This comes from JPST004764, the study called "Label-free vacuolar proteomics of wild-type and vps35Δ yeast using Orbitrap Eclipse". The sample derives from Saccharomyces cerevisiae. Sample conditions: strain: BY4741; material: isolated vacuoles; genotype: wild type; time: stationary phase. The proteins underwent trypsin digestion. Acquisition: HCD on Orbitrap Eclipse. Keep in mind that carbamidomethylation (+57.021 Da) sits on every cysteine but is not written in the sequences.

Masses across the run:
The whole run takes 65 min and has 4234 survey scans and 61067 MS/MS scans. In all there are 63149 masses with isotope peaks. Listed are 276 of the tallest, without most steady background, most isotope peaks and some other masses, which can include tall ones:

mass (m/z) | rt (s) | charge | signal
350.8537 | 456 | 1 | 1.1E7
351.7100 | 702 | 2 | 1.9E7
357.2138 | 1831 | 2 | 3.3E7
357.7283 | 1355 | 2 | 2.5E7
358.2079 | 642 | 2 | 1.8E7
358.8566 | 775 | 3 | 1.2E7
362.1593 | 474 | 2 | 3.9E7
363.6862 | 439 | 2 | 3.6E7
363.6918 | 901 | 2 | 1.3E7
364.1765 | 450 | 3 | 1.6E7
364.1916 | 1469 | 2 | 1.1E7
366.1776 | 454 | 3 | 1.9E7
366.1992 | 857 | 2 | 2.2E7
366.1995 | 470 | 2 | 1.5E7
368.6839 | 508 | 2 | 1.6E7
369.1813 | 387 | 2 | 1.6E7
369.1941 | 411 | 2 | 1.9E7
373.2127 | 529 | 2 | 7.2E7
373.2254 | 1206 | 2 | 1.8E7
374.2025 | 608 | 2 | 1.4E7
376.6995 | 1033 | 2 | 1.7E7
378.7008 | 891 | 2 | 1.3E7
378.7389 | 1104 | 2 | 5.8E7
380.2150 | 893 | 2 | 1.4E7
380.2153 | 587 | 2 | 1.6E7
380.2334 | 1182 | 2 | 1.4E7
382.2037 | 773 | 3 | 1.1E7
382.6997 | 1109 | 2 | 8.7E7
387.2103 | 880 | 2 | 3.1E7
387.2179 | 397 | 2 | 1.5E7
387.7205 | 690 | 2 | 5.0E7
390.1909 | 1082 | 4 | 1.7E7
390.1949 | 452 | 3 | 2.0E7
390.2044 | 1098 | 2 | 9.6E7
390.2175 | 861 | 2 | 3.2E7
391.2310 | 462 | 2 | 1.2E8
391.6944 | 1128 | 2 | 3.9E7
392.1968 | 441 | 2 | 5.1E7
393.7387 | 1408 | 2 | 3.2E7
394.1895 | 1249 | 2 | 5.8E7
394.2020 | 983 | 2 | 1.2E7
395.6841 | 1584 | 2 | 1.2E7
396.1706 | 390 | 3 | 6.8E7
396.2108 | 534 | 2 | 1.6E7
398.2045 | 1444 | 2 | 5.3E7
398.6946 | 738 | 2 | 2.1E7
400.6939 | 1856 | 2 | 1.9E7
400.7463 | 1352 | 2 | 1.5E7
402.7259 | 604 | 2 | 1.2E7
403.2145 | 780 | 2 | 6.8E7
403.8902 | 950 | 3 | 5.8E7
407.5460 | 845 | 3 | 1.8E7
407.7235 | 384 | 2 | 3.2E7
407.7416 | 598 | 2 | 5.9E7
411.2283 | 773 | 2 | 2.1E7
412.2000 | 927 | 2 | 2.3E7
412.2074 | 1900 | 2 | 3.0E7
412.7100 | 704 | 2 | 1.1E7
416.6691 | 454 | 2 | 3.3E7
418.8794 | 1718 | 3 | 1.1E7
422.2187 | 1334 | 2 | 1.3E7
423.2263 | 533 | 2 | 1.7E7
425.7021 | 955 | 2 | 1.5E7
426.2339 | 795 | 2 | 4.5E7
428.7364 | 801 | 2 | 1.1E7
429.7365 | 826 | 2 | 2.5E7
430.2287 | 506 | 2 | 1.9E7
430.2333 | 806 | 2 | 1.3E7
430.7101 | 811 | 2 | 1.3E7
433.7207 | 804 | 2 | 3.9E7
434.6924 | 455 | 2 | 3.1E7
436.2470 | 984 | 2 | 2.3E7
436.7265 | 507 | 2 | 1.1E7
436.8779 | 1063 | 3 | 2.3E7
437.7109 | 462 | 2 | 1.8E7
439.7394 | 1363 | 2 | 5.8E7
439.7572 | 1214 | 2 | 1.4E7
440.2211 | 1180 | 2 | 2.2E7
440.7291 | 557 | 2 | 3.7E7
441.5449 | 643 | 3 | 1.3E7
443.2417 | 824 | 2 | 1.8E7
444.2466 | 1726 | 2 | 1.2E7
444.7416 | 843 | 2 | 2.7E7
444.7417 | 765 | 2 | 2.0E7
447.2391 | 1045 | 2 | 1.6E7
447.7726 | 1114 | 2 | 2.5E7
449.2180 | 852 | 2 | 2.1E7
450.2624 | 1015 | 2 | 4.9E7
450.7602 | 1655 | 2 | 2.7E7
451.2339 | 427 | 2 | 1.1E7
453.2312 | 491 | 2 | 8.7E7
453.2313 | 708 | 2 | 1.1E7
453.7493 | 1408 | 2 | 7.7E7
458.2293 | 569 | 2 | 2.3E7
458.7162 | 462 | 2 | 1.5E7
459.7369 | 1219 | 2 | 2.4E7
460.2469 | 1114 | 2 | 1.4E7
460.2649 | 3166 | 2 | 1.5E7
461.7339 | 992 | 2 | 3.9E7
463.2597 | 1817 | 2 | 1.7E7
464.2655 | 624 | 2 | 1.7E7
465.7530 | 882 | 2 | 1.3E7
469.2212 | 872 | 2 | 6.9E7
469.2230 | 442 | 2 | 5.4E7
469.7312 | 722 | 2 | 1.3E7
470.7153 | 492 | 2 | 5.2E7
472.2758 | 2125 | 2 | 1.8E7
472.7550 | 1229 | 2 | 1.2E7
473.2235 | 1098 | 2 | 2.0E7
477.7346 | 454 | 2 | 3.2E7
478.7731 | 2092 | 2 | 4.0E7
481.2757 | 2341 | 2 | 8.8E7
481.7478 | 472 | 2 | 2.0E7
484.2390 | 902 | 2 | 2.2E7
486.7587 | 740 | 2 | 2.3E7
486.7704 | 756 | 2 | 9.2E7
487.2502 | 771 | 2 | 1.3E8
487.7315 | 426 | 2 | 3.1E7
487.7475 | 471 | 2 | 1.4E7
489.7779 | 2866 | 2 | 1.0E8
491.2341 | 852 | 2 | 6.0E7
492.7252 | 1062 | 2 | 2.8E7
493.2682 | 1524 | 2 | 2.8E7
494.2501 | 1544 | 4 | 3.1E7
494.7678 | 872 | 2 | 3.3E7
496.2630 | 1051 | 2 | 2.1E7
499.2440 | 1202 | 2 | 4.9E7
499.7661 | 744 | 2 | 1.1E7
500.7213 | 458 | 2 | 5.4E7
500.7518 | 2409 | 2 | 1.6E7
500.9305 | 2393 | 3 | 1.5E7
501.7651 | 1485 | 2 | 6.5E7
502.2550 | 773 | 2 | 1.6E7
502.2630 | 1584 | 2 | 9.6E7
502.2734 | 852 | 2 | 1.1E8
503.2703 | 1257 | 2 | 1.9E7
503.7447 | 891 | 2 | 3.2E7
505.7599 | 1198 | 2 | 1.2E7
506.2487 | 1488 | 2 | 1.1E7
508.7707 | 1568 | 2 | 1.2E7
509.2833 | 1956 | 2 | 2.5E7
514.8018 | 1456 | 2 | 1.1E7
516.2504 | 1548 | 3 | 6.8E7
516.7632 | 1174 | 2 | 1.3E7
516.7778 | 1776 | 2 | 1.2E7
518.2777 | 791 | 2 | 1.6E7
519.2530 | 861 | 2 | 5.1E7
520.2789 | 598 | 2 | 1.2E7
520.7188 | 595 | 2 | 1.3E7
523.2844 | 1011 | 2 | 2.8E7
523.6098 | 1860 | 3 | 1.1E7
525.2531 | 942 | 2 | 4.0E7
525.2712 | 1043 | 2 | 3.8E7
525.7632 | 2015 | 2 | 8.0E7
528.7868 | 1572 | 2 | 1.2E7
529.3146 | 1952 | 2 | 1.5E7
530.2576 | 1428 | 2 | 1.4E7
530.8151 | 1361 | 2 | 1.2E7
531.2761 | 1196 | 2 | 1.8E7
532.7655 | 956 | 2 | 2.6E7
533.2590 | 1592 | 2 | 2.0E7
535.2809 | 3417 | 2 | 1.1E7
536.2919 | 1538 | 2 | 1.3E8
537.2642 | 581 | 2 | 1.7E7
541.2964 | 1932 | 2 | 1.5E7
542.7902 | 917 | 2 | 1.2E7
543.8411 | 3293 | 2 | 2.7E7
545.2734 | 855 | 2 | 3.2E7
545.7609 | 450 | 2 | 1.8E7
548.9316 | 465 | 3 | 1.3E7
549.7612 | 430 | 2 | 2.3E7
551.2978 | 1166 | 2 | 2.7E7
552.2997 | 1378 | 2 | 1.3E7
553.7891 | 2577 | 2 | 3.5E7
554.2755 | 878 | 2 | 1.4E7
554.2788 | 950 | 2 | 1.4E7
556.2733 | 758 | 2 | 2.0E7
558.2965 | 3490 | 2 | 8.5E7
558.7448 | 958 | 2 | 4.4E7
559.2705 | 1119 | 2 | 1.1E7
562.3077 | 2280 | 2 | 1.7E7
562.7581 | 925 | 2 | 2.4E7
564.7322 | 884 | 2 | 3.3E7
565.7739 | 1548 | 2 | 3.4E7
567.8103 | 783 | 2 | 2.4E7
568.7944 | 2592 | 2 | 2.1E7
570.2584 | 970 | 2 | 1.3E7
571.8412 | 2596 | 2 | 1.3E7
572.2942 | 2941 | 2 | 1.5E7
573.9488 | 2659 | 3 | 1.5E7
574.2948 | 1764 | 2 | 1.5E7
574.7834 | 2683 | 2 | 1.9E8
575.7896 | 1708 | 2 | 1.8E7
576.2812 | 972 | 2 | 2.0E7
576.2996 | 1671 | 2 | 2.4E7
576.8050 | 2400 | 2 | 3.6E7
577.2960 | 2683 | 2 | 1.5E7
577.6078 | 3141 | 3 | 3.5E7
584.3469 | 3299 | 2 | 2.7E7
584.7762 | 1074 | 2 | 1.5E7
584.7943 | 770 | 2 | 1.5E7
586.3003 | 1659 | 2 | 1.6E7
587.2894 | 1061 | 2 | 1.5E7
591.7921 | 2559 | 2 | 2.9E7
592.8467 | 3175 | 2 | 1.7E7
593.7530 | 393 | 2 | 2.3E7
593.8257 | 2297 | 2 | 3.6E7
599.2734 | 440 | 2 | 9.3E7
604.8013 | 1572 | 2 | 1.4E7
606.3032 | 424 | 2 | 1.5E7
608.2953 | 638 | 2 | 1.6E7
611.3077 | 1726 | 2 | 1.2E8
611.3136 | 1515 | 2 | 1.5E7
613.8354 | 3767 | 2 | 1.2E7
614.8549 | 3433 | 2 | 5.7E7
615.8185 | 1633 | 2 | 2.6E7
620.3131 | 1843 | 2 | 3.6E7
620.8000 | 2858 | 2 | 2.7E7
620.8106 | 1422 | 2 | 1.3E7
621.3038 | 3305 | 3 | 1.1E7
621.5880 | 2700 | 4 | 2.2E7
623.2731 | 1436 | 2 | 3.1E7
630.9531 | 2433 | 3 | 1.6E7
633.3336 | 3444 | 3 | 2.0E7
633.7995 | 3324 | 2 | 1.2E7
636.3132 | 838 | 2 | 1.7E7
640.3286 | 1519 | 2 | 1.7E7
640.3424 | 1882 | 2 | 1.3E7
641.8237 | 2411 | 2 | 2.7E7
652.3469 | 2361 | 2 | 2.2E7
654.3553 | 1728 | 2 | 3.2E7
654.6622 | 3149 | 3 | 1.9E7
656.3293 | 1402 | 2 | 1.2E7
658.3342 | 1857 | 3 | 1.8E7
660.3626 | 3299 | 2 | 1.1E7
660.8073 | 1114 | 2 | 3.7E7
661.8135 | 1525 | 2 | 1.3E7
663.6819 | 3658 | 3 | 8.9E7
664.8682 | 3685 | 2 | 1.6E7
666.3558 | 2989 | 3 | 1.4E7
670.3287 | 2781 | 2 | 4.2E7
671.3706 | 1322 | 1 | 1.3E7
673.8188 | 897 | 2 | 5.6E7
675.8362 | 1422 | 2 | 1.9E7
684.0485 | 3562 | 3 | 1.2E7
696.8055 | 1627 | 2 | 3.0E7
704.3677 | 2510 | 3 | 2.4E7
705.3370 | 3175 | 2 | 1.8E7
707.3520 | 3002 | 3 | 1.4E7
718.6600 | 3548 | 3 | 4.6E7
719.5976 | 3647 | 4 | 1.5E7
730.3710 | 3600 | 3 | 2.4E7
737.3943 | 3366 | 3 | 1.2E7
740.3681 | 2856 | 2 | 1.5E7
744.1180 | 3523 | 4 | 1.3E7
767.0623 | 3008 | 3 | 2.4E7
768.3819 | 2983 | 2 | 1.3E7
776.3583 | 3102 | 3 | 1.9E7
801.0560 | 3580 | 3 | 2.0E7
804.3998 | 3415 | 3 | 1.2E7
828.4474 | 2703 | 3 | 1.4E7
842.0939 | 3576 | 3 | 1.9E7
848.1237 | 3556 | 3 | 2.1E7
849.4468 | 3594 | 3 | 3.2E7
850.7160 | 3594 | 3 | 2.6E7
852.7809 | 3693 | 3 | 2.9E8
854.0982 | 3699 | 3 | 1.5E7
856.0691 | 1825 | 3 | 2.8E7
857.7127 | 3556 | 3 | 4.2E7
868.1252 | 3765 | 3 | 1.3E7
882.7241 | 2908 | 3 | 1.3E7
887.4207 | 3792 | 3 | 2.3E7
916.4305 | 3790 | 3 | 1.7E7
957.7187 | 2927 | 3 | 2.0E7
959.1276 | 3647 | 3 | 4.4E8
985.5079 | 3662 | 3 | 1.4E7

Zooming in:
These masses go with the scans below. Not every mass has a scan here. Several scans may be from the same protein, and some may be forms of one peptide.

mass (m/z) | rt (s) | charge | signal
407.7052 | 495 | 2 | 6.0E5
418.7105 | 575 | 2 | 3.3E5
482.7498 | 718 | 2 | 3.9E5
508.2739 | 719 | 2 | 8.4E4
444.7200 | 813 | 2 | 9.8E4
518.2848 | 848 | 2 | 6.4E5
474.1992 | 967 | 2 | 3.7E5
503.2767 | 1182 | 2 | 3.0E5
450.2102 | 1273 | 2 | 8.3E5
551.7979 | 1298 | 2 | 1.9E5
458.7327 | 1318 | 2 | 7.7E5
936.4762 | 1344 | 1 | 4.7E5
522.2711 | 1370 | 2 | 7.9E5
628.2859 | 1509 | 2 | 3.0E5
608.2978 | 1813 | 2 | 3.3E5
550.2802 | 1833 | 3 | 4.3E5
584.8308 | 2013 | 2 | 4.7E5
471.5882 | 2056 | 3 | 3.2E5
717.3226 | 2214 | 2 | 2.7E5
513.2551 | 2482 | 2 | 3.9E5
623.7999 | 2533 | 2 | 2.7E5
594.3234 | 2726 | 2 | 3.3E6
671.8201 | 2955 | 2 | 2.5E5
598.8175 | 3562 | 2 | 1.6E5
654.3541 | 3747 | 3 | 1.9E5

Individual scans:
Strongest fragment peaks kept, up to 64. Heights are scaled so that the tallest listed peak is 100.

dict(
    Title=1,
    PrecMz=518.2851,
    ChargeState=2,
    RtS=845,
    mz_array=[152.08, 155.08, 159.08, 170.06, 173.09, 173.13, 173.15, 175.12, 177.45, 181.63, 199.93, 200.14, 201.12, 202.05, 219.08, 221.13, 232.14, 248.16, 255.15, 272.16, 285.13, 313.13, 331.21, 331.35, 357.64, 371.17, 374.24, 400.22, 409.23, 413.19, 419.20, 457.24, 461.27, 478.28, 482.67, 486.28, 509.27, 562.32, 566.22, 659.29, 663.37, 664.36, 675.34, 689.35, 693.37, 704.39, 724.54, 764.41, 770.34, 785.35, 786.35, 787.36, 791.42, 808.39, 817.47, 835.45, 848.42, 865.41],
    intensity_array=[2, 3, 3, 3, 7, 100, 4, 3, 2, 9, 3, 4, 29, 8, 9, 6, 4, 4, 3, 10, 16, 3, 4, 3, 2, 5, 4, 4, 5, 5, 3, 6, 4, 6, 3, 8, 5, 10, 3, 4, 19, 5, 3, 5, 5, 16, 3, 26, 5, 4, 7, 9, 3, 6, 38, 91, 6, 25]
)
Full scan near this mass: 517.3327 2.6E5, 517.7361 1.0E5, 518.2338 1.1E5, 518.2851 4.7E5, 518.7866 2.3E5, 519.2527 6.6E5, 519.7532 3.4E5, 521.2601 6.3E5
Suggested sequence: SIATTTSNLK [0.99]
Source protein: Serine/threonine-protein kinase VPS15 (VPS15, P22219)
Identified fragments:
y3	374.24
y4	461.27
y5	562.32
y6	663.37
y7	764.41
y8	835.45
b2	201.12
b3	272.16
y8-H2O^2	409.23
a2	173.13
internal AT-H2O	155.08
internal AT	173.09

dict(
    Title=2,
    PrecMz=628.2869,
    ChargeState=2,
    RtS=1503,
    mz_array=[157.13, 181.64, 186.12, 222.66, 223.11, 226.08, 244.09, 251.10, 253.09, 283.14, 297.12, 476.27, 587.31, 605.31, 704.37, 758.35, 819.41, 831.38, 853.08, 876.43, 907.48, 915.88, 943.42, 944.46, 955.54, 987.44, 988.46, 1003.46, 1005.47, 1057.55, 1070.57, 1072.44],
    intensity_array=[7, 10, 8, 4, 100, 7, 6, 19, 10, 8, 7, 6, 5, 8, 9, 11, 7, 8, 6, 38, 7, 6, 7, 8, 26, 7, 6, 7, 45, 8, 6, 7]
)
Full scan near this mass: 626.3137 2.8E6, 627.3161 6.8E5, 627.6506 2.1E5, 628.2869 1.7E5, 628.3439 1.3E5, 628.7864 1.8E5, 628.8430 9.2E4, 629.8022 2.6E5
Suggested sequence: SYEGDVESIEK [0.99]
Source protein: Serine/threonine-protein kinase VPS15 (VPS15, P22219)
Identified fragments:
y4	476.27
y5	605.31
y7	819.41
y8	876.43
y9	1005.47
b2	251.10
a2	223.11

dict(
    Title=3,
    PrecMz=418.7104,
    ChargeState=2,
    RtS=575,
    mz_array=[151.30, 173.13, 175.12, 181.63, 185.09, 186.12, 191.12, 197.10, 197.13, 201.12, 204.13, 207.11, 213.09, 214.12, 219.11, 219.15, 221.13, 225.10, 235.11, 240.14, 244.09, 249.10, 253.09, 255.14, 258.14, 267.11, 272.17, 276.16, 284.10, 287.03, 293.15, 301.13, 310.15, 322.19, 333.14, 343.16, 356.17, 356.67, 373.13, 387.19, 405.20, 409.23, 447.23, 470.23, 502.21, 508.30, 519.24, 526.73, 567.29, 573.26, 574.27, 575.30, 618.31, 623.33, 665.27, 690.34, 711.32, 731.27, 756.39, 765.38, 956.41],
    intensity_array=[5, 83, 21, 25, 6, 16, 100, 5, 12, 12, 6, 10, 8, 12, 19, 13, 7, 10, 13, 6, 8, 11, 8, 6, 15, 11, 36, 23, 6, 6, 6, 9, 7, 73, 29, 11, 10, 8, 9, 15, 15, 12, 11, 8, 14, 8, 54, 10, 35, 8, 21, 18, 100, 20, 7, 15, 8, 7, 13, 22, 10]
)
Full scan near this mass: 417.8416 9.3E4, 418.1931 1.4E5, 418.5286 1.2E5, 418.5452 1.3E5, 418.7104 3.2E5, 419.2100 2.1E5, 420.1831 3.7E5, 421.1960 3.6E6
Suggested sequence: AFVNEEK [0.98]
Source protein: Serine/threonine-protein kinase VPS15 (VPS15, P22219)
Identified fragments:
y2	276.16
y3	405.20
y4	519.24
y5	618.31
y6	765.38
b2	219.11
y2-H2O	258.14
y3-H2O	387.19
y4-NH3	502.21
a2	191.12
internal VNE	343.16
internal NEE	373.13

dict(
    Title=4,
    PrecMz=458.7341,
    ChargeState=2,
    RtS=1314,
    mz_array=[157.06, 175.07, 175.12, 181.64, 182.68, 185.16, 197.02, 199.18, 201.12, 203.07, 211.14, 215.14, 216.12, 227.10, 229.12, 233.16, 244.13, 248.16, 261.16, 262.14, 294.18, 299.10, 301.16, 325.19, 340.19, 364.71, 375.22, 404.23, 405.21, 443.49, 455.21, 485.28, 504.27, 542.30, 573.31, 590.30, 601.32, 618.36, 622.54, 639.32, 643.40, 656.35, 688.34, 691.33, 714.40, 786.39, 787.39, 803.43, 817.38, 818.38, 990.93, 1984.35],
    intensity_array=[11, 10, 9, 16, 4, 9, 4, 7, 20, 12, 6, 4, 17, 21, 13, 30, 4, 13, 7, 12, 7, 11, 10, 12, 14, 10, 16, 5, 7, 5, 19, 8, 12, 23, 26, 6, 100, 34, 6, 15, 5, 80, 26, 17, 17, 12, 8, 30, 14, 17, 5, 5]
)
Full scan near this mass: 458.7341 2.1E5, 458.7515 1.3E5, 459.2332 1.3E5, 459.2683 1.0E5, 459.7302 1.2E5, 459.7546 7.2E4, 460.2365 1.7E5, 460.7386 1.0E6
Suggested sequence: SDIPEIDK [0.99]
Source protein: Autophagy-related protein 8 (ATG8, P38182)
Identified fragments:
y2	262.14
y3	375.22
y4	504.27
y5	601.32
y5^2	301.16
y6	714.40
b2	203.07
y2-H2O	244.13
a2	175.07
internal IPE	340.19
internal DIPE	455.21

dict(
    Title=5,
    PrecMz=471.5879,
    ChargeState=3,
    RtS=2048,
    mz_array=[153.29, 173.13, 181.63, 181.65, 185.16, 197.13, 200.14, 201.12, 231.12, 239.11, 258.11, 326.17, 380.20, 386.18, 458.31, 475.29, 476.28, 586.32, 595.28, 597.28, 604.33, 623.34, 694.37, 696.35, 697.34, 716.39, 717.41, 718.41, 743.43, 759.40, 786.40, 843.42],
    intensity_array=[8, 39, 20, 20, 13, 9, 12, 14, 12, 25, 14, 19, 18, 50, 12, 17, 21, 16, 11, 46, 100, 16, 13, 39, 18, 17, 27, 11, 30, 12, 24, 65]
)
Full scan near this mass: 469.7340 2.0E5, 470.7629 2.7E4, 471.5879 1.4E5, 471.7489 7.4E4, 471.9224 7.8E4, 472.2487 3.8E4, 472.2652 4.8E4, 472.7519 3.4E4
Suggested sequence: THFPNVIESQLK [0.99]
Source protein: Vacuolar protein sorting-associated protein 33 (VPS33, P20795)
Identified fragments:
y4	475.29
y5	604.33
y6	717.41
b2	239.11
b3	386.18
b5	597.28
b6	696.35
y5-H2O	586.32

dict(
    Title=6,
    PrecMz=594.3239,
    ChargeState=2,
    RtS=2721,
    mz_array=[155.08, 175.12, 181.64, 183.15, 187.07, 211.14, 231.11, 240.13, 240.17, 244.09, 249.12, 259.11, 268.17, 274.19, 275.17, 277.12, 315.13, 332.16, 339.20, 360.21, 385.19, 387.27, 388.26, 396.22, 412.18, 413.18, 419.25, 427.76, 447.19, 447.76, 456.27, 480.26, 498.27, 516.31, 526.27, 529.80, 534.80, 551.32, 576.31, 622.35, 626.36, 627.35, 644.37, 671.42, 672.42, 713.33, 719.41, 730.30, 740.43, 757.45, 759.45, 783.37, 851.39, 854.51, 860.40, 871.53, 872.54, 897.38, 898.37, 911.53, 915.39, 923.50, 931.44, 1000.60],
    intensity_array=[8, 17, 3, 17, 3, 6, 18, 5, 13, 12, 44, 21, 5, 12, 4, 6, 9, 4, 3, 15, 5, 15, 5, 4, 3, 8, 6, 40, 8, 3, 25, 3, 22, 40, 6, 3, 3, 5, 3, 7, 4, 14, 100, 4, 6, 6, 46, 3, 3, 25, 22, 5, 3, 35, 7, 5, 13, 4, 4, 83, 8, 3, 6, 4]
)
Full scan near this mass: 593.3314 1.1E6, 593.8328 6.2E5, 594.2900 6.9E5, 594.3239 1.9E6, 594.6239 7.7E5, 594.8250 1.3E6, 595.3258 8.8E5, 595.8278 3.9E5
Suggested sequence: EFGPIQEIVR [0.99]
Source protein: Serine/threonine-protein kinase VPS15 (VPS15, P22219)
Identified fragments:
y1	175.12
y2	274.19
y3	387.27
y4	516.31
y5	644.37
y6	757.45
y7	854.51
y7^2	427.76
y8	911.53
y8^2	456.27
y9^2	529.80
b2	277.12
y5-H2O	626.36
y5-NH3	627.35
y6-NH3	740.43
y7-NH3^2	419.25
y8-NH3^2	447.76
b2-H2O	259.11
b4-H2O	413.18
b5-H2O	526.27
b7-H2O	783.37
a2	249.12
internal GP	155.08
internal PI-CO	183.15
internal PI	211.14
internal GPI	268.17
internal PIQ	339.20
internal GPIQ	396.22

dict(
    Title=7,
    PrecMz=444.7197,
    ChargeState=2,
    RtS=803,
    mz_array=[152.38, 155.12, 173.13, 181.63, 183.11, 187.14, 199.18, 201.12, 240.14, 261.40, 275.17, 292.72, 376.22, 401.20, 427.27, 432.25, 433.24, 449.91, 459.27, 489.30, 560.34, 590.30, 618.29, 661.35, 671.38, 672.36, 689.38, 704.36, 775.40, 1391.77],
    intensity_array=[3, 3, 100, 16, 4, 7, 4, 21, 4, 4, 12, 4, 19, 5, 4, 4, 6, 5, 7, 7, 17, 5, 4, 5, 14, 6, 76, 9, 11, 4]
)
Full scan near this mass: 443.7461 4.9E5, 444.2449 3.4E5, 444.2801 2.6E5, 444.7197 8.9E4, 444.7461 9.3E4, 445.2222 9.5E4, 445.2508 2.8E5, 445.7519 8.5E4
Suggested sequence: SPNMGNLR [0.90]
Source protein: Serine/threonine-protein kinase VPS15 (VPS15, P22219)
Identified fragments:
y4	459.27
y5	590.30
y6	704.36
y7^2	401.20
Probable co-eluting peptide: TVEALTGAK, 2+, precursor 445.25. Ions: b2 201.12, y3 275.17, y4 376.22, y5 489.30, y6 560.34, y7 689.38

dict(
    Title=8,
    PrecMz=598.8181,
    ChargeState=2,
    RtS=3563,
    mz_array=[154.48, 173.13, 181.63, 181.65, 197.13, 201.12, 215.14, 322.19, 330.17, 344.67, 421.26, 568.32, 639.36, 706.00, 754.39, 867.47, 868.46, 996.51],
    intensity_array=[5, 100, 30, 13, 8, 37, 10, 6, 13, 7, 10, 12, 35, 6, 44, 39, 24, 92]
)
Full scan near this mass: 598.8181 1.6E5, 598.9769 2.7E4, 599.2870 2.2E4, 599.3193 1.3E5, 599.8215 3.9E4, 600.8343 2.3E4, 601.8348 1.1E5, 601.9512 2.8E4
Suggested sequence: SIELDAFVFR [0.99]
Source protein: GPI ethanolamine phosphate transferase 1 (MCD4, P36051)
Identified fragments:
y2	322.19
y3	421.26
y4	568.32
y5	639.36
y6	754.39
y7	867.47
y8	996.51
b2	201.12
b3	330.17
a2	173.13

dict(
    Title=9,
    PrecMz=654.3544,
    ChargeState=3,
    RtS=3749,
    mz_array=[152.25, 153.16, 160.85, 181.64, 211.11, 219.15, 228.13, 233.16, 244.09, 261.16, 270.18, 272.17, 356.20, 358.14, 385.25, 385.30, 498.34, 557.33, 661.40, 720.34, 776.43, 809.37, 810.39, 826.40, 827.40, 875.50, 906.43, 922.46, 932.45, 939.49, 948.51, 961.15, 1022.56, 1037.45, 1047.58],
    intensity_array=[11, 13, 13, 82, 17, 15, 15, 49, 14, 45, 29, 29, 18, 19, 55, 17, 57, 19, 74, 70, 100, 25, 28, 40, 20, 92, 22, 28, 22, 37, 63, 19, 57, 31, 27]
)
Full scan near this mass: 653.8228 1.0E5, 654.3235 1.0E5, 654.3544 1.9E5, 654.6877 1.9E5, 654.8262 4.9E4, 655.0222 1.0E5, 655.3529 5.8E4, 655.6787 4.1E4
Suggested sequence: LNQLNENIFVDYLLPR [0.99]
Source protein: Serine/threonine-protein kinase VPS15 (VPS15, P22219)
Identified fragments:
y2	272.17
y3	385.25
y4	498.34
y5	661.40
y6	776.43
y7	875.50
y8	1022.56
b2	228.13
b3	356.20
b7	826.40
b8	939.49
b2-NH3	211.11
b7-NH3	809.37
b8-NH3	922.46
internal IF-CO	233.16
internal IF	261.16

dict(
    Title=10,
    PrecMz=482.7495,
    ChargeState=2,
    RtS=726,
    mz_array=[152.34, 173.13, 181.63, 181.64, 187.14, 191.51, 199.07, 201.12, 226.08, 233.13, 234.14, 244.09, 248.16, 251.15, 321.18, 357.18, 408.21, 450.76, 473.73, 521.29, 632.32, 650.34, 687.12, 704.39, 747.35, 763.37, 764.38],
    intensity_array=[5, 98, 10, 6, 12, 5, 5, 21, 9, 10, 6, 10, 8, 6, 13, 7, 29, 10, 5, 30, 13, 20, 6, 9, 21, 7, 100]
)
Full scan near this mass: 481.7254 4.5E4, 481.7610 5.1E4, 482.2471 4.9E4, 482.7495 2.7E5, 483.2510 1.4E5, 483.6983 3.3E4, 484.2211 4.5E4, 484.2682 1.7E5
Suggested sequence: SLNELSSSK [0.99]
Source protein: Serine/threonine-protein kinase VPS15 (VPS15, P22219)
Identified fragments:
y2	234.14
y3	321.18
y4	408.21
y5	521.29
y6	650.34
y7	764.38
b2	201.12
y6-H2O	632.32
y7-NH3	747.35
a2	173.13
internal NE-H2O	226.08
internal NE	244.09
internal LNE	357.18

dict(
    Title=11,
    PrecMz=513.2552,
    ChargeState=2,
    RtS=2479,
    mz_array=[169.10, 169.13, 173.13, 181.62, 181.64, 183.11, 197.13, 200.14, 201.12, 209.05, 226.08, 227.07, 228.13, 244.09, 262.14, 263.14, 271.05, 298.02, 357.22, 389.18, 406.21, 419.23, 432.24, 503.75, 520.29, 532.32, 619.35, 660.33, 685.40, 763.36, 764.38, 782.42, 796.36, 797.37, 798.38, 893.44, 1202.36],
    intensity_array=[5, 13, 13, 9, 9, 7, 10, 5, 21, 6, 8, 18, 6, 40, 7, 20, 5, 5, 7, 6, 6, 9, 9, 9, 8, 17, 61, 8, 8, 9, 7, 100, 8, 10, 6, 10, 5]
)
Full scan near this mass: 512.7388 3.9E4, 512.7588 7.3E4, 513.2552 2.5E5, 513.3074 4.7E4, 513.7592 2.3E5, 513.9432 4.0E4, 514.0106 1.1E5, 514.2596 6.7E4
Suggested sequence: DQYSLRPF [0.99]
Source protein: Serine/threonine-protein kinase VPS15 (VPS15, P22219)
Identified fragments:
y2	263.14
y3	419.23
y4	532.32
y5	619.35
y6	782.42
b2	244.09
y7-NH3	893.44
b2-H2O	226.08
b2-NH3	227.07
internal SL-CO	173.13
internal SL-H2O	183.11
internal SL	201.12
internal SLR	357.22
internal YSLR	520.29

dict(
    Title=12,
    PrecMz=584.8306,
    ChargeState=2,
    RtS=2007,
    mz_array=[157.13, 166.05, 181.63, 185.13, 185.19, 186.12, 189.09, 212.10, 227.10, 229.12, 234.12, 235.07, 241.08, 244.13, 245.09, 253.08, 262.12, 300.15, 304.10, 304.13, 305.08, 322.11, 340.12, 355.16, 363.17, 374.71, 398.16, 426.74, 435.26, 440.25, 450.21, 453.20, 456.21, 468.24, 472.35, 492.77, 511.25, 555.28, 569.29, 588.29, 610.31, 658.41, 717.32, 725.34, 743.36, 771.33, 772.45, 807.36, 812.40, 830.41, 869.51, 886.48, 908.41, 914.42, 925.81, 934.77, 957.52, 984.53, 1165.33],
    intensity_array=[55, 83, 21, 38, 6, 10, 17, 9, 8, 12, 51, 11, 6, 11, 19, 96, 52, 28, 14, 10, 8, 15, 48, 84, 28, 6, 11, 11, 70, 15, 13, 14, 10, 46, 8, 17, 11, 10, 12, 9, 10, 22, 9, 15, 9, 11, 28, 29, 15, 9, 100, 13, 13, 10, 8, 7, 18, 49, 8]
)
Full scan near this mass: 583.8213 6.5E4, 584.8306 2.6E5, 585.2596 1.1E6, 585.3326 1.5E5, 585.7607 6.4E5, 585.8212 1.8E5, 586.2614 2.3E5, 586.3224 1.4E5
Suggested sequence: ALDPNGEIVIK [0.99]
Source protein: Serine/threonine-protein kinase VPS15 (VPS15, P22219)
Identified fragments:
y4	472.35
y6	658.41
y7	772.45
y8	869.51
y8^2	435.26
y9	984.53
y9^2	492.77
b2	185.13
b3	300.15
b5	511.25
y8-NH3^2	426.74
a2	157.13
internal PNGE	398.16
internal PNGEIV	610.31

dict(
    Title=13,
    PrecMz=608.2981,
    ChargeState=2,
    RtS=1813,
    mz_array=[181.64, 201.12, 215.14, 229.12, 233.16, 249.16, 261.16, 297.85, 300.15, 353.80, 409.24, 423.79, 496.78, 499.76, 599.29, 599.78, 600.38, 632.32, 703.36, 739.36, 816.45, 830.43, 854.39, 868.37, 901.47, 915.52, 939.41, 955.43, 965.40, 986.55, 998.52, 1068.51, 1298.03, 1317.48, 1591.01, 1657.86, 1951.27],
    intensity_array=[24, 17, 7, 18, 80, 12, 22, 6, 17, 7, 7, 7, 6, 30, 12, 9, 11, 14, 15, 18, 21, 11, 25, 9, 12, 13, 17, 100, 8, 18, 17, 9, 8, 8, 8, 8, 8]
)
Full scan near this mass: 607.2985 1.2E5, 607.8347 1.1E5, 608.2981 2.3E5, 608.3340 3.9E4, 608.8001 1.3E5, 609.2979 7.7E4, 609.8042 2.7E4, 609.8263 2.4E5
Suggested sequence: FLTDNDTYVK [0.99]
Source protein: Serine/threonine-protein kinase VPS15 (VPS15, P22219)
Identified fragments:
y3	409.24
y6	739.36
y7	854.39
y8	955.43
y9	1068.51
b2	261.16
a2	233.16
p-H2O^2	599.29
p-NH3^2	599.78
internal LT	215.14

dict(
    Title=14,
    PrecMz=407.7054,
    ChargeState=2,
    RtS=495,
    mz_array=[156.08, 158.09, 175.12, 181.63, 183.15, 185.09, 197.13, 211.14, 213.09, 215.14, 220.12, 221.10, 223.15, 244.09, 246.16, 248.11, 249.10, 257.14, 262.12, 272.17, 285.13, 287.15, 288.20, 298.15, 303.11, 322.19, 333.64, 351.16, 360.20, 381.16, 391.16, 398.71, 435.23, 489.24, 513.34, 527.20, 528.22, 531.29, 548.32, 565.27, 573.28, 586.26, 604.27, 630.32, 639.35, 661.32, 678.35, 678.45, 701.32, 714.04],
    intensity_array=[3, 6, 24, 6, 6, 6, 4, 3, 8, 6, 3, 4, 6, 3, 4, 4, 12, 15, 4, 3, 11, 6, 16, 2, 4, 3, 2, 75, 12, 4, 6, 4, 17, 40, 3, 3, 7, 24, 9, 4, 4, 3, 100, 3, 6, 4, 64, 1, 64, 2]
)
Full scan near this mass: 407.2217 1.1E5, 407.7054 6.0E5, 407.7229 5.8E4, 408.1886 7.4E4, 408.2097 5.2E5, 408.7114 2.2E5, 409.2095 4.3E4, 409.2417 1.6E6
Suggested sequence: LPDENAR [0.99]
Source protein: Cell division control protein 48 (CDC48, P25694)
Identified fragments:
y1	175.12
y2	246.16
y3	360.20
y4	489.24
y5	604.27
y6	701.32
y6^2	351.16
b2	211.14
y1-NH3	158.09
y5-H2O	586.26
a2	183.15
internal PD-CO	185.09
internal PD	213.09
internal EN	244.09
internal PDENA	527.20

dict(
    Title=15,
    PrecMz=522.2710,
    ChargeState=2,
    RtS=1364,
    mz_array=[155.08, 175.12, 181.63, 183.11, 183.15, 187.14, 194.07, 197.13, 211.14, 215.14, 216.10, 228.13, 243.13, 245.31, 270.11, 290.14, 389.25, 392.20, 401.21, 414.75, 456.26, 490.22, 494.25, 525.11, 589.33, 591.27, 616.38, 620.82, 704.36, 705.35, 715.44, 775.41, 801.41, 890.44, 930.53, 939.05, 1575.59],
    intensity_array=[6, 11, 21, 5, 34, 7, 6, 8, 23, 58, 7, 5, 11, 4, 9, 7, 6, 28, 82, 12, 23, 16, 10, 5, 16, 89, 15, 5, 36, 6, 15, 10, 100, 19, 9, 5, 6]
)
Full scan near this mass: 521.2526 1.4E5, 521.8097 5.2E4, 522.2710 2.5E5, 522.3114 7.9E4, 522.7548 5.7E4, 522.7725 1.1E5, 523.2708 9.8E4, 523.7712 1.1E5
Suggested sequence: EIPLTAEDR [0.99]
Source protein: Serine/threonine-protein kinase VPS15 (VPS15, P22219)
Identified fragments:
y1	175.12
y2	290.14
y4	490.22
y5	591.27
y6	704.36
y7	801.41
y7^2	401.21
b2	243.13
y7-H2O^2	392.20
a2	215.14
internal IP-CO	183.15
internal IP	211.14

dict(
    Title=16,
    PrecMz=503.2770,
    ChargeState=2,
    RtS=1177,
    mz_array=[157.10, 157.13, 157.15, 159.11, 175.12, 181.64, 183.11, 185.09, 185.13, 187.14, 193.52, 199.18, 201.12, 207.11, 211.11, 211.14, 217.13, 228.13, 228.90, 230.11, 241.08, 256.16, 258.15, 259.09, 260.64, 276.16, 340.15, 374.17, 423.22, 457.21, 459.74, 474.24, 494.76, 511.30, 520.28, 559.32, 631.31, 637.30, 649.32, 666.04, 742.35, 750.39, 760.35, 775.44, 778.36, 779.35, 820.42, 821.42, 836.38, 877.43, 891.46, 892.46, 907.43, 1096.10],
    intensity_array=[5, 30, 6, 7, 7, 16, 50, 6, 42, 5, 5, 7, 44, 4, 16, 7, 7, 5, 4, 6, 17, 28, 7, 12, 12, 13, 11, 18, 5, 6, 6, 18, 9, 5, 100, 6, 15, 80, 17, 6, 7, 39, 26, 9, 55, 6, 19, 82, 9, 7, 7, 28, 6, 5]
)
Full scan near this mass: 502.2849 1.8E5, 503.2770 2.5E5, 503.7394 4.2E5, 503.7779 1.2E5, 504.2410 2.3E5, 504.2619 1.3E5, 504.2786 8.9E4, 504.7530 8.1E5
Suggested sequence: LAALYNNAR [0.99]
Source protein: GPI ethanolamine phosphate transferase 1 (MCD4, P36051)
Identified fragments:
y1	175.12
y4	474.24
y5	637.30
y6	750.39
y7	821.42
y8	892.46
b2	185.13
b3	256.16
y4-NH3	457.21
a2	157.13
p-NH3^2	494.76

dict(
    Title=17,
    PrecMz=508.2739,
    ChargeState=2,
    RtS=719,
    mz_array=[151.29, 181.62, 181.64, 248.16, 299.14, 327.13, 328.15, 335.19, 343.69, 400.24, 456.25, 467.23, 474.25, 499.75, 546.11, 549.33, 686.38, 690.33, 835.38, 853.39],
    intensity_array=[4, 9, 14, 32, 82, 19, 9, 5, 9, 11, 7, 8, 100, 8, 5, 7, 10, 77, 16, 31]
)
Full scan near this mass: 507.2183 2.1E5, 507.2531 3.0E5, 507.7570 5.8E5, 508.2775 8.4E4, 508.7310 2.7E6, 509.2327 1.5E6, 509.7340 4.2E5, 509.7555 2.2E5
Suggested sequence: TDLHITTSK [0.90]
Source protein: Vacuolar protein sorting-associated protein 33 (VPS33, P20795)
Identified fragments:
y3	335.19
y5	549.33
y6	686.38
y6^2	343.69
y7^2	400.24
b4	467.23

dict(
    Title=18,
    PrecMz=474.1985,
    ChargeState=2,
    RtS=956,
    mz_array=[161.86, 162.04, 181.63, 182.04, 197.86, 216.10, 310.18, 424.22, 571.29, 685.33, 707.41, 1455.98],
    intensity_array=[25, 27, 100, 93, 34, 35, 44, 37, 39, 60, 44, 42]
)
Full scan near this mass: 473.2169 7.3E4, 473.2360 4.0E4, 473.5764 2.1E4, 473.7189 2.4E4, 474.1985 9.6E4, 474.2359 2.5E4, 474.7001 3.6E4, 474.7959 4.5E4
Suggested sequence: DM[Oxidation]NFNYK [0.99]
Source protein: Vacuolar protein sorting-associated protein 33 (VPS33, P20795)
Identified fragments:
y2	310.18
y3	424.22
y4	571.29
y5	685.33

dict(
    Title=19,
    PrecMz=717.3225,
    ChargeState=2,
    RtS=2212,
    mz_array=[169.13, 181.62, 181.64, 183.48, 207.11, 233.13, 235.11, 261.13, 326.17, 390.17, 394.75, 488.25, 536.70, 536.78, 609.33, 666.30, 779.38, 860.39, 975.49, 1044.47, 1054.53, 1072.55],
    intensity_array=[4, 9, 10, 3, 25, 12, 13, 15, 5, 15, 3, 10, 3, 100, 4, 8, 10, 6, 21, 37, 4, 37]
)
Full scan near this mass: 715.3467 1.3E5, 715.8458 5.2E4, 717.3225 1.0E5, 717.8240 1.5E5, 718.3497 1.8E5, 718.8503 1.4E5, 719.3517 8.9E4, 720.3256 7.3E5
Suggested sequence: M[Oxidation]LEPSGSYWGYK [0.75]
Source protein: Probable proteasome subunit alpha type-7 (PRE10, P21242), if the peptide is right
Identified fragments:
y7	860.39
y9	1044.47
b2	261.13
b3	390.17
b3-CH4SO	326.17
a2	233.13

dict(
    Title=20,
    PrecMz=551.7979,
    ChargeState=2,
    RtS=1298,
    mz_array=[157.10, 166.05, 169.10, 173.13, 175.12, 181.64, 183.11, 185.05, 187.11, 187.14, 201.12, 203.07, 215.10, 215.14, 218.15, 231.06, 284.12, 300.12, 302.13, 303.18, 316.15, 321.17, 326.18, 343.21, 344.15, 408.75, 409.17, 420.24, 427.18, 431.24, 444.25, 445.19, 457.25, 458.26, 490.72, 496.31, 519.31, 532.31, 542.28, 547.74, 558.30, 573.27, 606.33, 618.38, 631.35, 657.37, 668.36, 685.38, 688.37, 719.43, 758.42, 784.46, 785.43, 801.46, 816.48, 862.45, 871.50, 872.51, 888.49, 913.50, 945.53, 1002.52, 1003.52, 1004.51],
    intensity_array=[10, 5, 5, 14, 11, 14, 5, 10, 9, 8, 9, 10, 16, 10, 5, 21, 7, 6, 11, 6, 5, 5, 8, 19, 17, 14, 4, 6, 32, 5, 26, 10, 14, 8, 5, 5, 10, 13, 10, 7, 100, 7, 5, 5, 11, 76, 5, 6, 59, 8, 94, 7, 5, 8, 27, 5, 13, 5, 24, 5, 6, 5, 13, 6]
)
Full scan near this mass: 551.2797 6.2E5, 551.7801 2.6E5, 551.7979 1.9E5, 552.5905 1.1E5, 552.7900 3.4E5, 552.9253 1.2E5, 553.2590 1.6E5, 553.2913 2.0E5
Suggested sequence: VDSLGSLQQR [0.90]
Source protein: Vacuolar protein sorting-associated protein 33 (VPS33, P20795)
Identified fragments:
y1	175.12
y2	303.18
y3	431.24
y5	631.35
y6	688.37
y7	801.46
y8	888.49
y9	1003.52
b2	215.10
b3	302.13
b3-H2O	284.12
a2	187.11

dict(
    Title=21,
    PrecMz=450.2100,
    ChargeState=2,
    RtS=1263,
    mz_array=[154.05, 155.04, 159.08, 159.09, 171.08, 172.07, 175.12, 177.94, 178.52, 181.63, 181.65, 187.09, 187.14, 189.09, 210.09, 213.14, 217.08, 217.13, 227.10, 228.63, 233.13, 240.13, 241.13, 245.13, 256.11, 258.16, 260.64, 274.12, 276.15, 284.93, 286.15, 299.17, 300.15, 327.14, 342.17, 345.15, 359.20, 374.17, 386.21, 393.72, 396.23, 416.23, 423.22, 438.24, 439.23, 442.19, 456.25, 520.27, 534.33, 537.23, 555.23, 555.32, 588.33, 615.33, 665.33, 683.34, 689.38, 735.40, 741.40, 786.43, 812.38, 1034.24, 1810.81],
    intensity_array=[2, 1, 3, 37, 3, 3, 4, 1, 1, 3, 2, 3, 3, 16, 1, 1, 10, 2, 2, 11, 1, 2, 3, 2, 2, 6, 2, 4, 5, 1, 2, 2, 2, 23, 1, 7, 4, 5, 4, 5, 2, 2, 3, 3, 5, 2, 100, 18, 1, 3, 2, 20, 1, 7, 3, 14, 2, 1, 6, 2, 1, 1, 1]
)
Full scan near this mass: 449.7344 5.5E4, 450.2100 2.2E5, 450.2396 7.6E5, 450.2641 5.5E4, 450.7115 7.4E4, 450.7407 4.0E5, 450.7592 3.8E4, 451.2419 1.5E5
Suggested sequence: SEYPFEK [0.98]
Source protein: Autophagy-related protein 8 (ATG8, P38182)
Identified fragments:
y2	276.15
y3	423.22
y4	520.27
y4^2	260.64
y5	683.34
y5^2	342.17
y6	812.38
b2	217.08
y5-H2O	665.33
a2	189.09

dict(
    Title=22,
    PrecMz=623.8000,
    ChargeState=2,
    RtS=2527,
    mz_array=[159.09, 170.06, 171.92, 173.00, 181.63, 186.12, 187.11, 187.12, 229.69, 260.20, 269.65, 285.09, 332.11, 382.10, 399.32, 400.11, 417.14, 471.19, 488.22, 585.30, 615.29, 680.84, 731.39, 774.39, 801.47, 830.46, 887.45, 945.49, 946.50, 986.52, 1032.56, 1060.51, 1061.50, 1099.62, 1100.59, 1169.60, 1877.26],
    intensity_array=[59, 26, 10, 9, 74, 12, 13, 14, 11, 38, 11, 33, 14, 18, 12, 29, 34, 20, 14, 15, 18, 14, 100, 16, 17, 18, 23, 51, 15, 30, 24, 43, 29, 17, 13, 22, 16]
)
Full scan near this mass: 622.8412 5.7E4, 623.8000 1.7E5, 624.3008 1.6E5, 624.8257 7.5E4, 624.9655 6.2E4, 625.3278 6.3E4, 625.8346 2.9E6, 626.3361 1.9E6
Suggested sequence: WDDVGGLDEIK [0.99]
Source protein: Cell division control protein 48 (CDC48, P25694)
Identified fragments:
y2	260.20
y7	731.39
y8	830.46
y9	945.49
y10	1060.51
b3	417.14
p-NH3^2	615.29
imm(W)	159.09

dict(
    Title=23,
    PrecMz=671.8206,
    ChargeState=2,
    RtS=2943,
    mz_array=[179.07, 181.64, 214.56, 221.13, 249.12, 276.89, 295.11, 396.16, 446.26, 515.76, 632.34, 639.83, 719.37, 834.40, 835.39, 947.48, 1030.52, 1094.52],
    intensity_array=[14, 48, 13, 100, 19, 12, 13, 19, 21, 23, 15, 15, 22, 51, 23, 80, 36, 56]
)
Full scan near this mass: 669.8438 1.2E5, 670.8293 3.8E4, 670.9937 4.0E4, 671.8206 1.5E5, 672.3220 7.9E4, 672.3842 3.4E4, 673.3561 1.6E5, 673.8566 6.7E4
Suggested sequence: TFM[Oxidation]IDSWGIEK [0.99]
Source protein: Vacuolar protein sorting-associated protein 33 (VPS33, P20795)
Identified fragments:
y4	446.26
y5	632.34
y6	719.37
y7	834.40
y8	947.48
y9	1094.52
b2	249.12
b3	396.16
y9-CH4SO	1030.52
a2	221.13
internal FM[Oxidation]	295.11

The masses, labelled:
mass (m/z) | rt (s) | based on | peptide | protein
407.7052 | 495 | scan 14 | LPDENAR | CDC48
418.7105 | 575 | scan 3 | AFVNEEK | VPS15
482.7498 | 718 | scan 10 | SLNELSSSK | VPS15
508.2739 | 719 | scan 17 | TDLHITTSK | VPS33
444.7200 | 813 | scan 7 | SPNMGNLR | VPS15
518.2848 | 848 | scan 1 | SIATTTSNLK | VPS15
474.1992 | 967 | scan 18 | DM[Oxidation]NFNYK | VPS33
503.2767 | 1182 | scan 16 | LAALYNNAR | MCD4
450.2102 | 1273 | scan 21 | SEYPFEK | ATG8
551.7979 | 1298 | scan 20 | VDSLGSLQQR | VPS33
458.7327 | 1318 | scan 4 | SDIPEIDK | ATG8
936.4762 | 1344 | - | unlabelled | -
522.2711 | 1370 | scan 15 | EIPLTAEDR | VPS15
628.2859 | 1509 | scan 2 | SYEGDVESIEK | VPS15
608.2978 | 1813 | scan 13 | FLTDNDTYVK | VPS15
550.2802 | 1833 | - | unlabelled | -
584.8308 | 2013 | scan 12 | ALDPNGEIVIK | VPS15
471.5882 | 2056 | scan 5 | THFPNVIESQLK | VPS33
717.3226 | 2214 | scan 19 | M[Oxidation]LEPSGSYWGYK (uncertain) | PRE10, if the peptide is right
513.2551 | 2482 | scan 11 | DQYSLRPF | VPS15
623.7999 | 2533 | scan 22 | WDDVGGLDEIK | CDC48
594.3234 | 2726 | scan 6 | EFGPIQEIVR | VPS15
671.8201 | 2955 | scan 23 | TFM[Oxidation]IDSWGIEK | VPS33
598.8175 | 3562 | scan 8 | SIELDAFVFR | MCD4
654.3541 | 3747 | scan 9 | LNQLNENIFVDYLLPR | VPS15

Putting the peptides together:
- Scans 1, 2, 3, 6, 7, 9, 10, 11, 12, 13 and 15: 11 peptides of Serine/threonine-protein kinase VPS15 (VPS15, P22219). These scans cover residues 44-54, 61-68, 498-513, 588-597, 843-851, 979-988, 1025-1035, 1051-1068, 1193-1199 and 1373-1381 of its 1454 residues.
- Scans 4 and 21: 2 peptides of Autophagy-related protein 8 (ATG8, P38182). These scans cover residues 7-13 and 39-46 of its 117 residues.
- Scans 5, 17, 18, 20 and 23: 5 peptides of Vacuolar protein sorting-associated protein 33 (VPS33, P20795). These scans cover residues 144-155, 315-321, 368-377, 465-475 and 495-503 of its 691 residues.
- Scans 8 and 16: 2 peptides of GPI ethanolamine phosphate transferase 1 (MCD4, P36051). These scans cover residues 181-190 and 365-373 of its 919 residues.
- Scans 14 and 22: 2 peptides of Cell division control protein 48 (CDC48, P25694). These scans cover residues 486-496 and 657-663 of its 835 residues.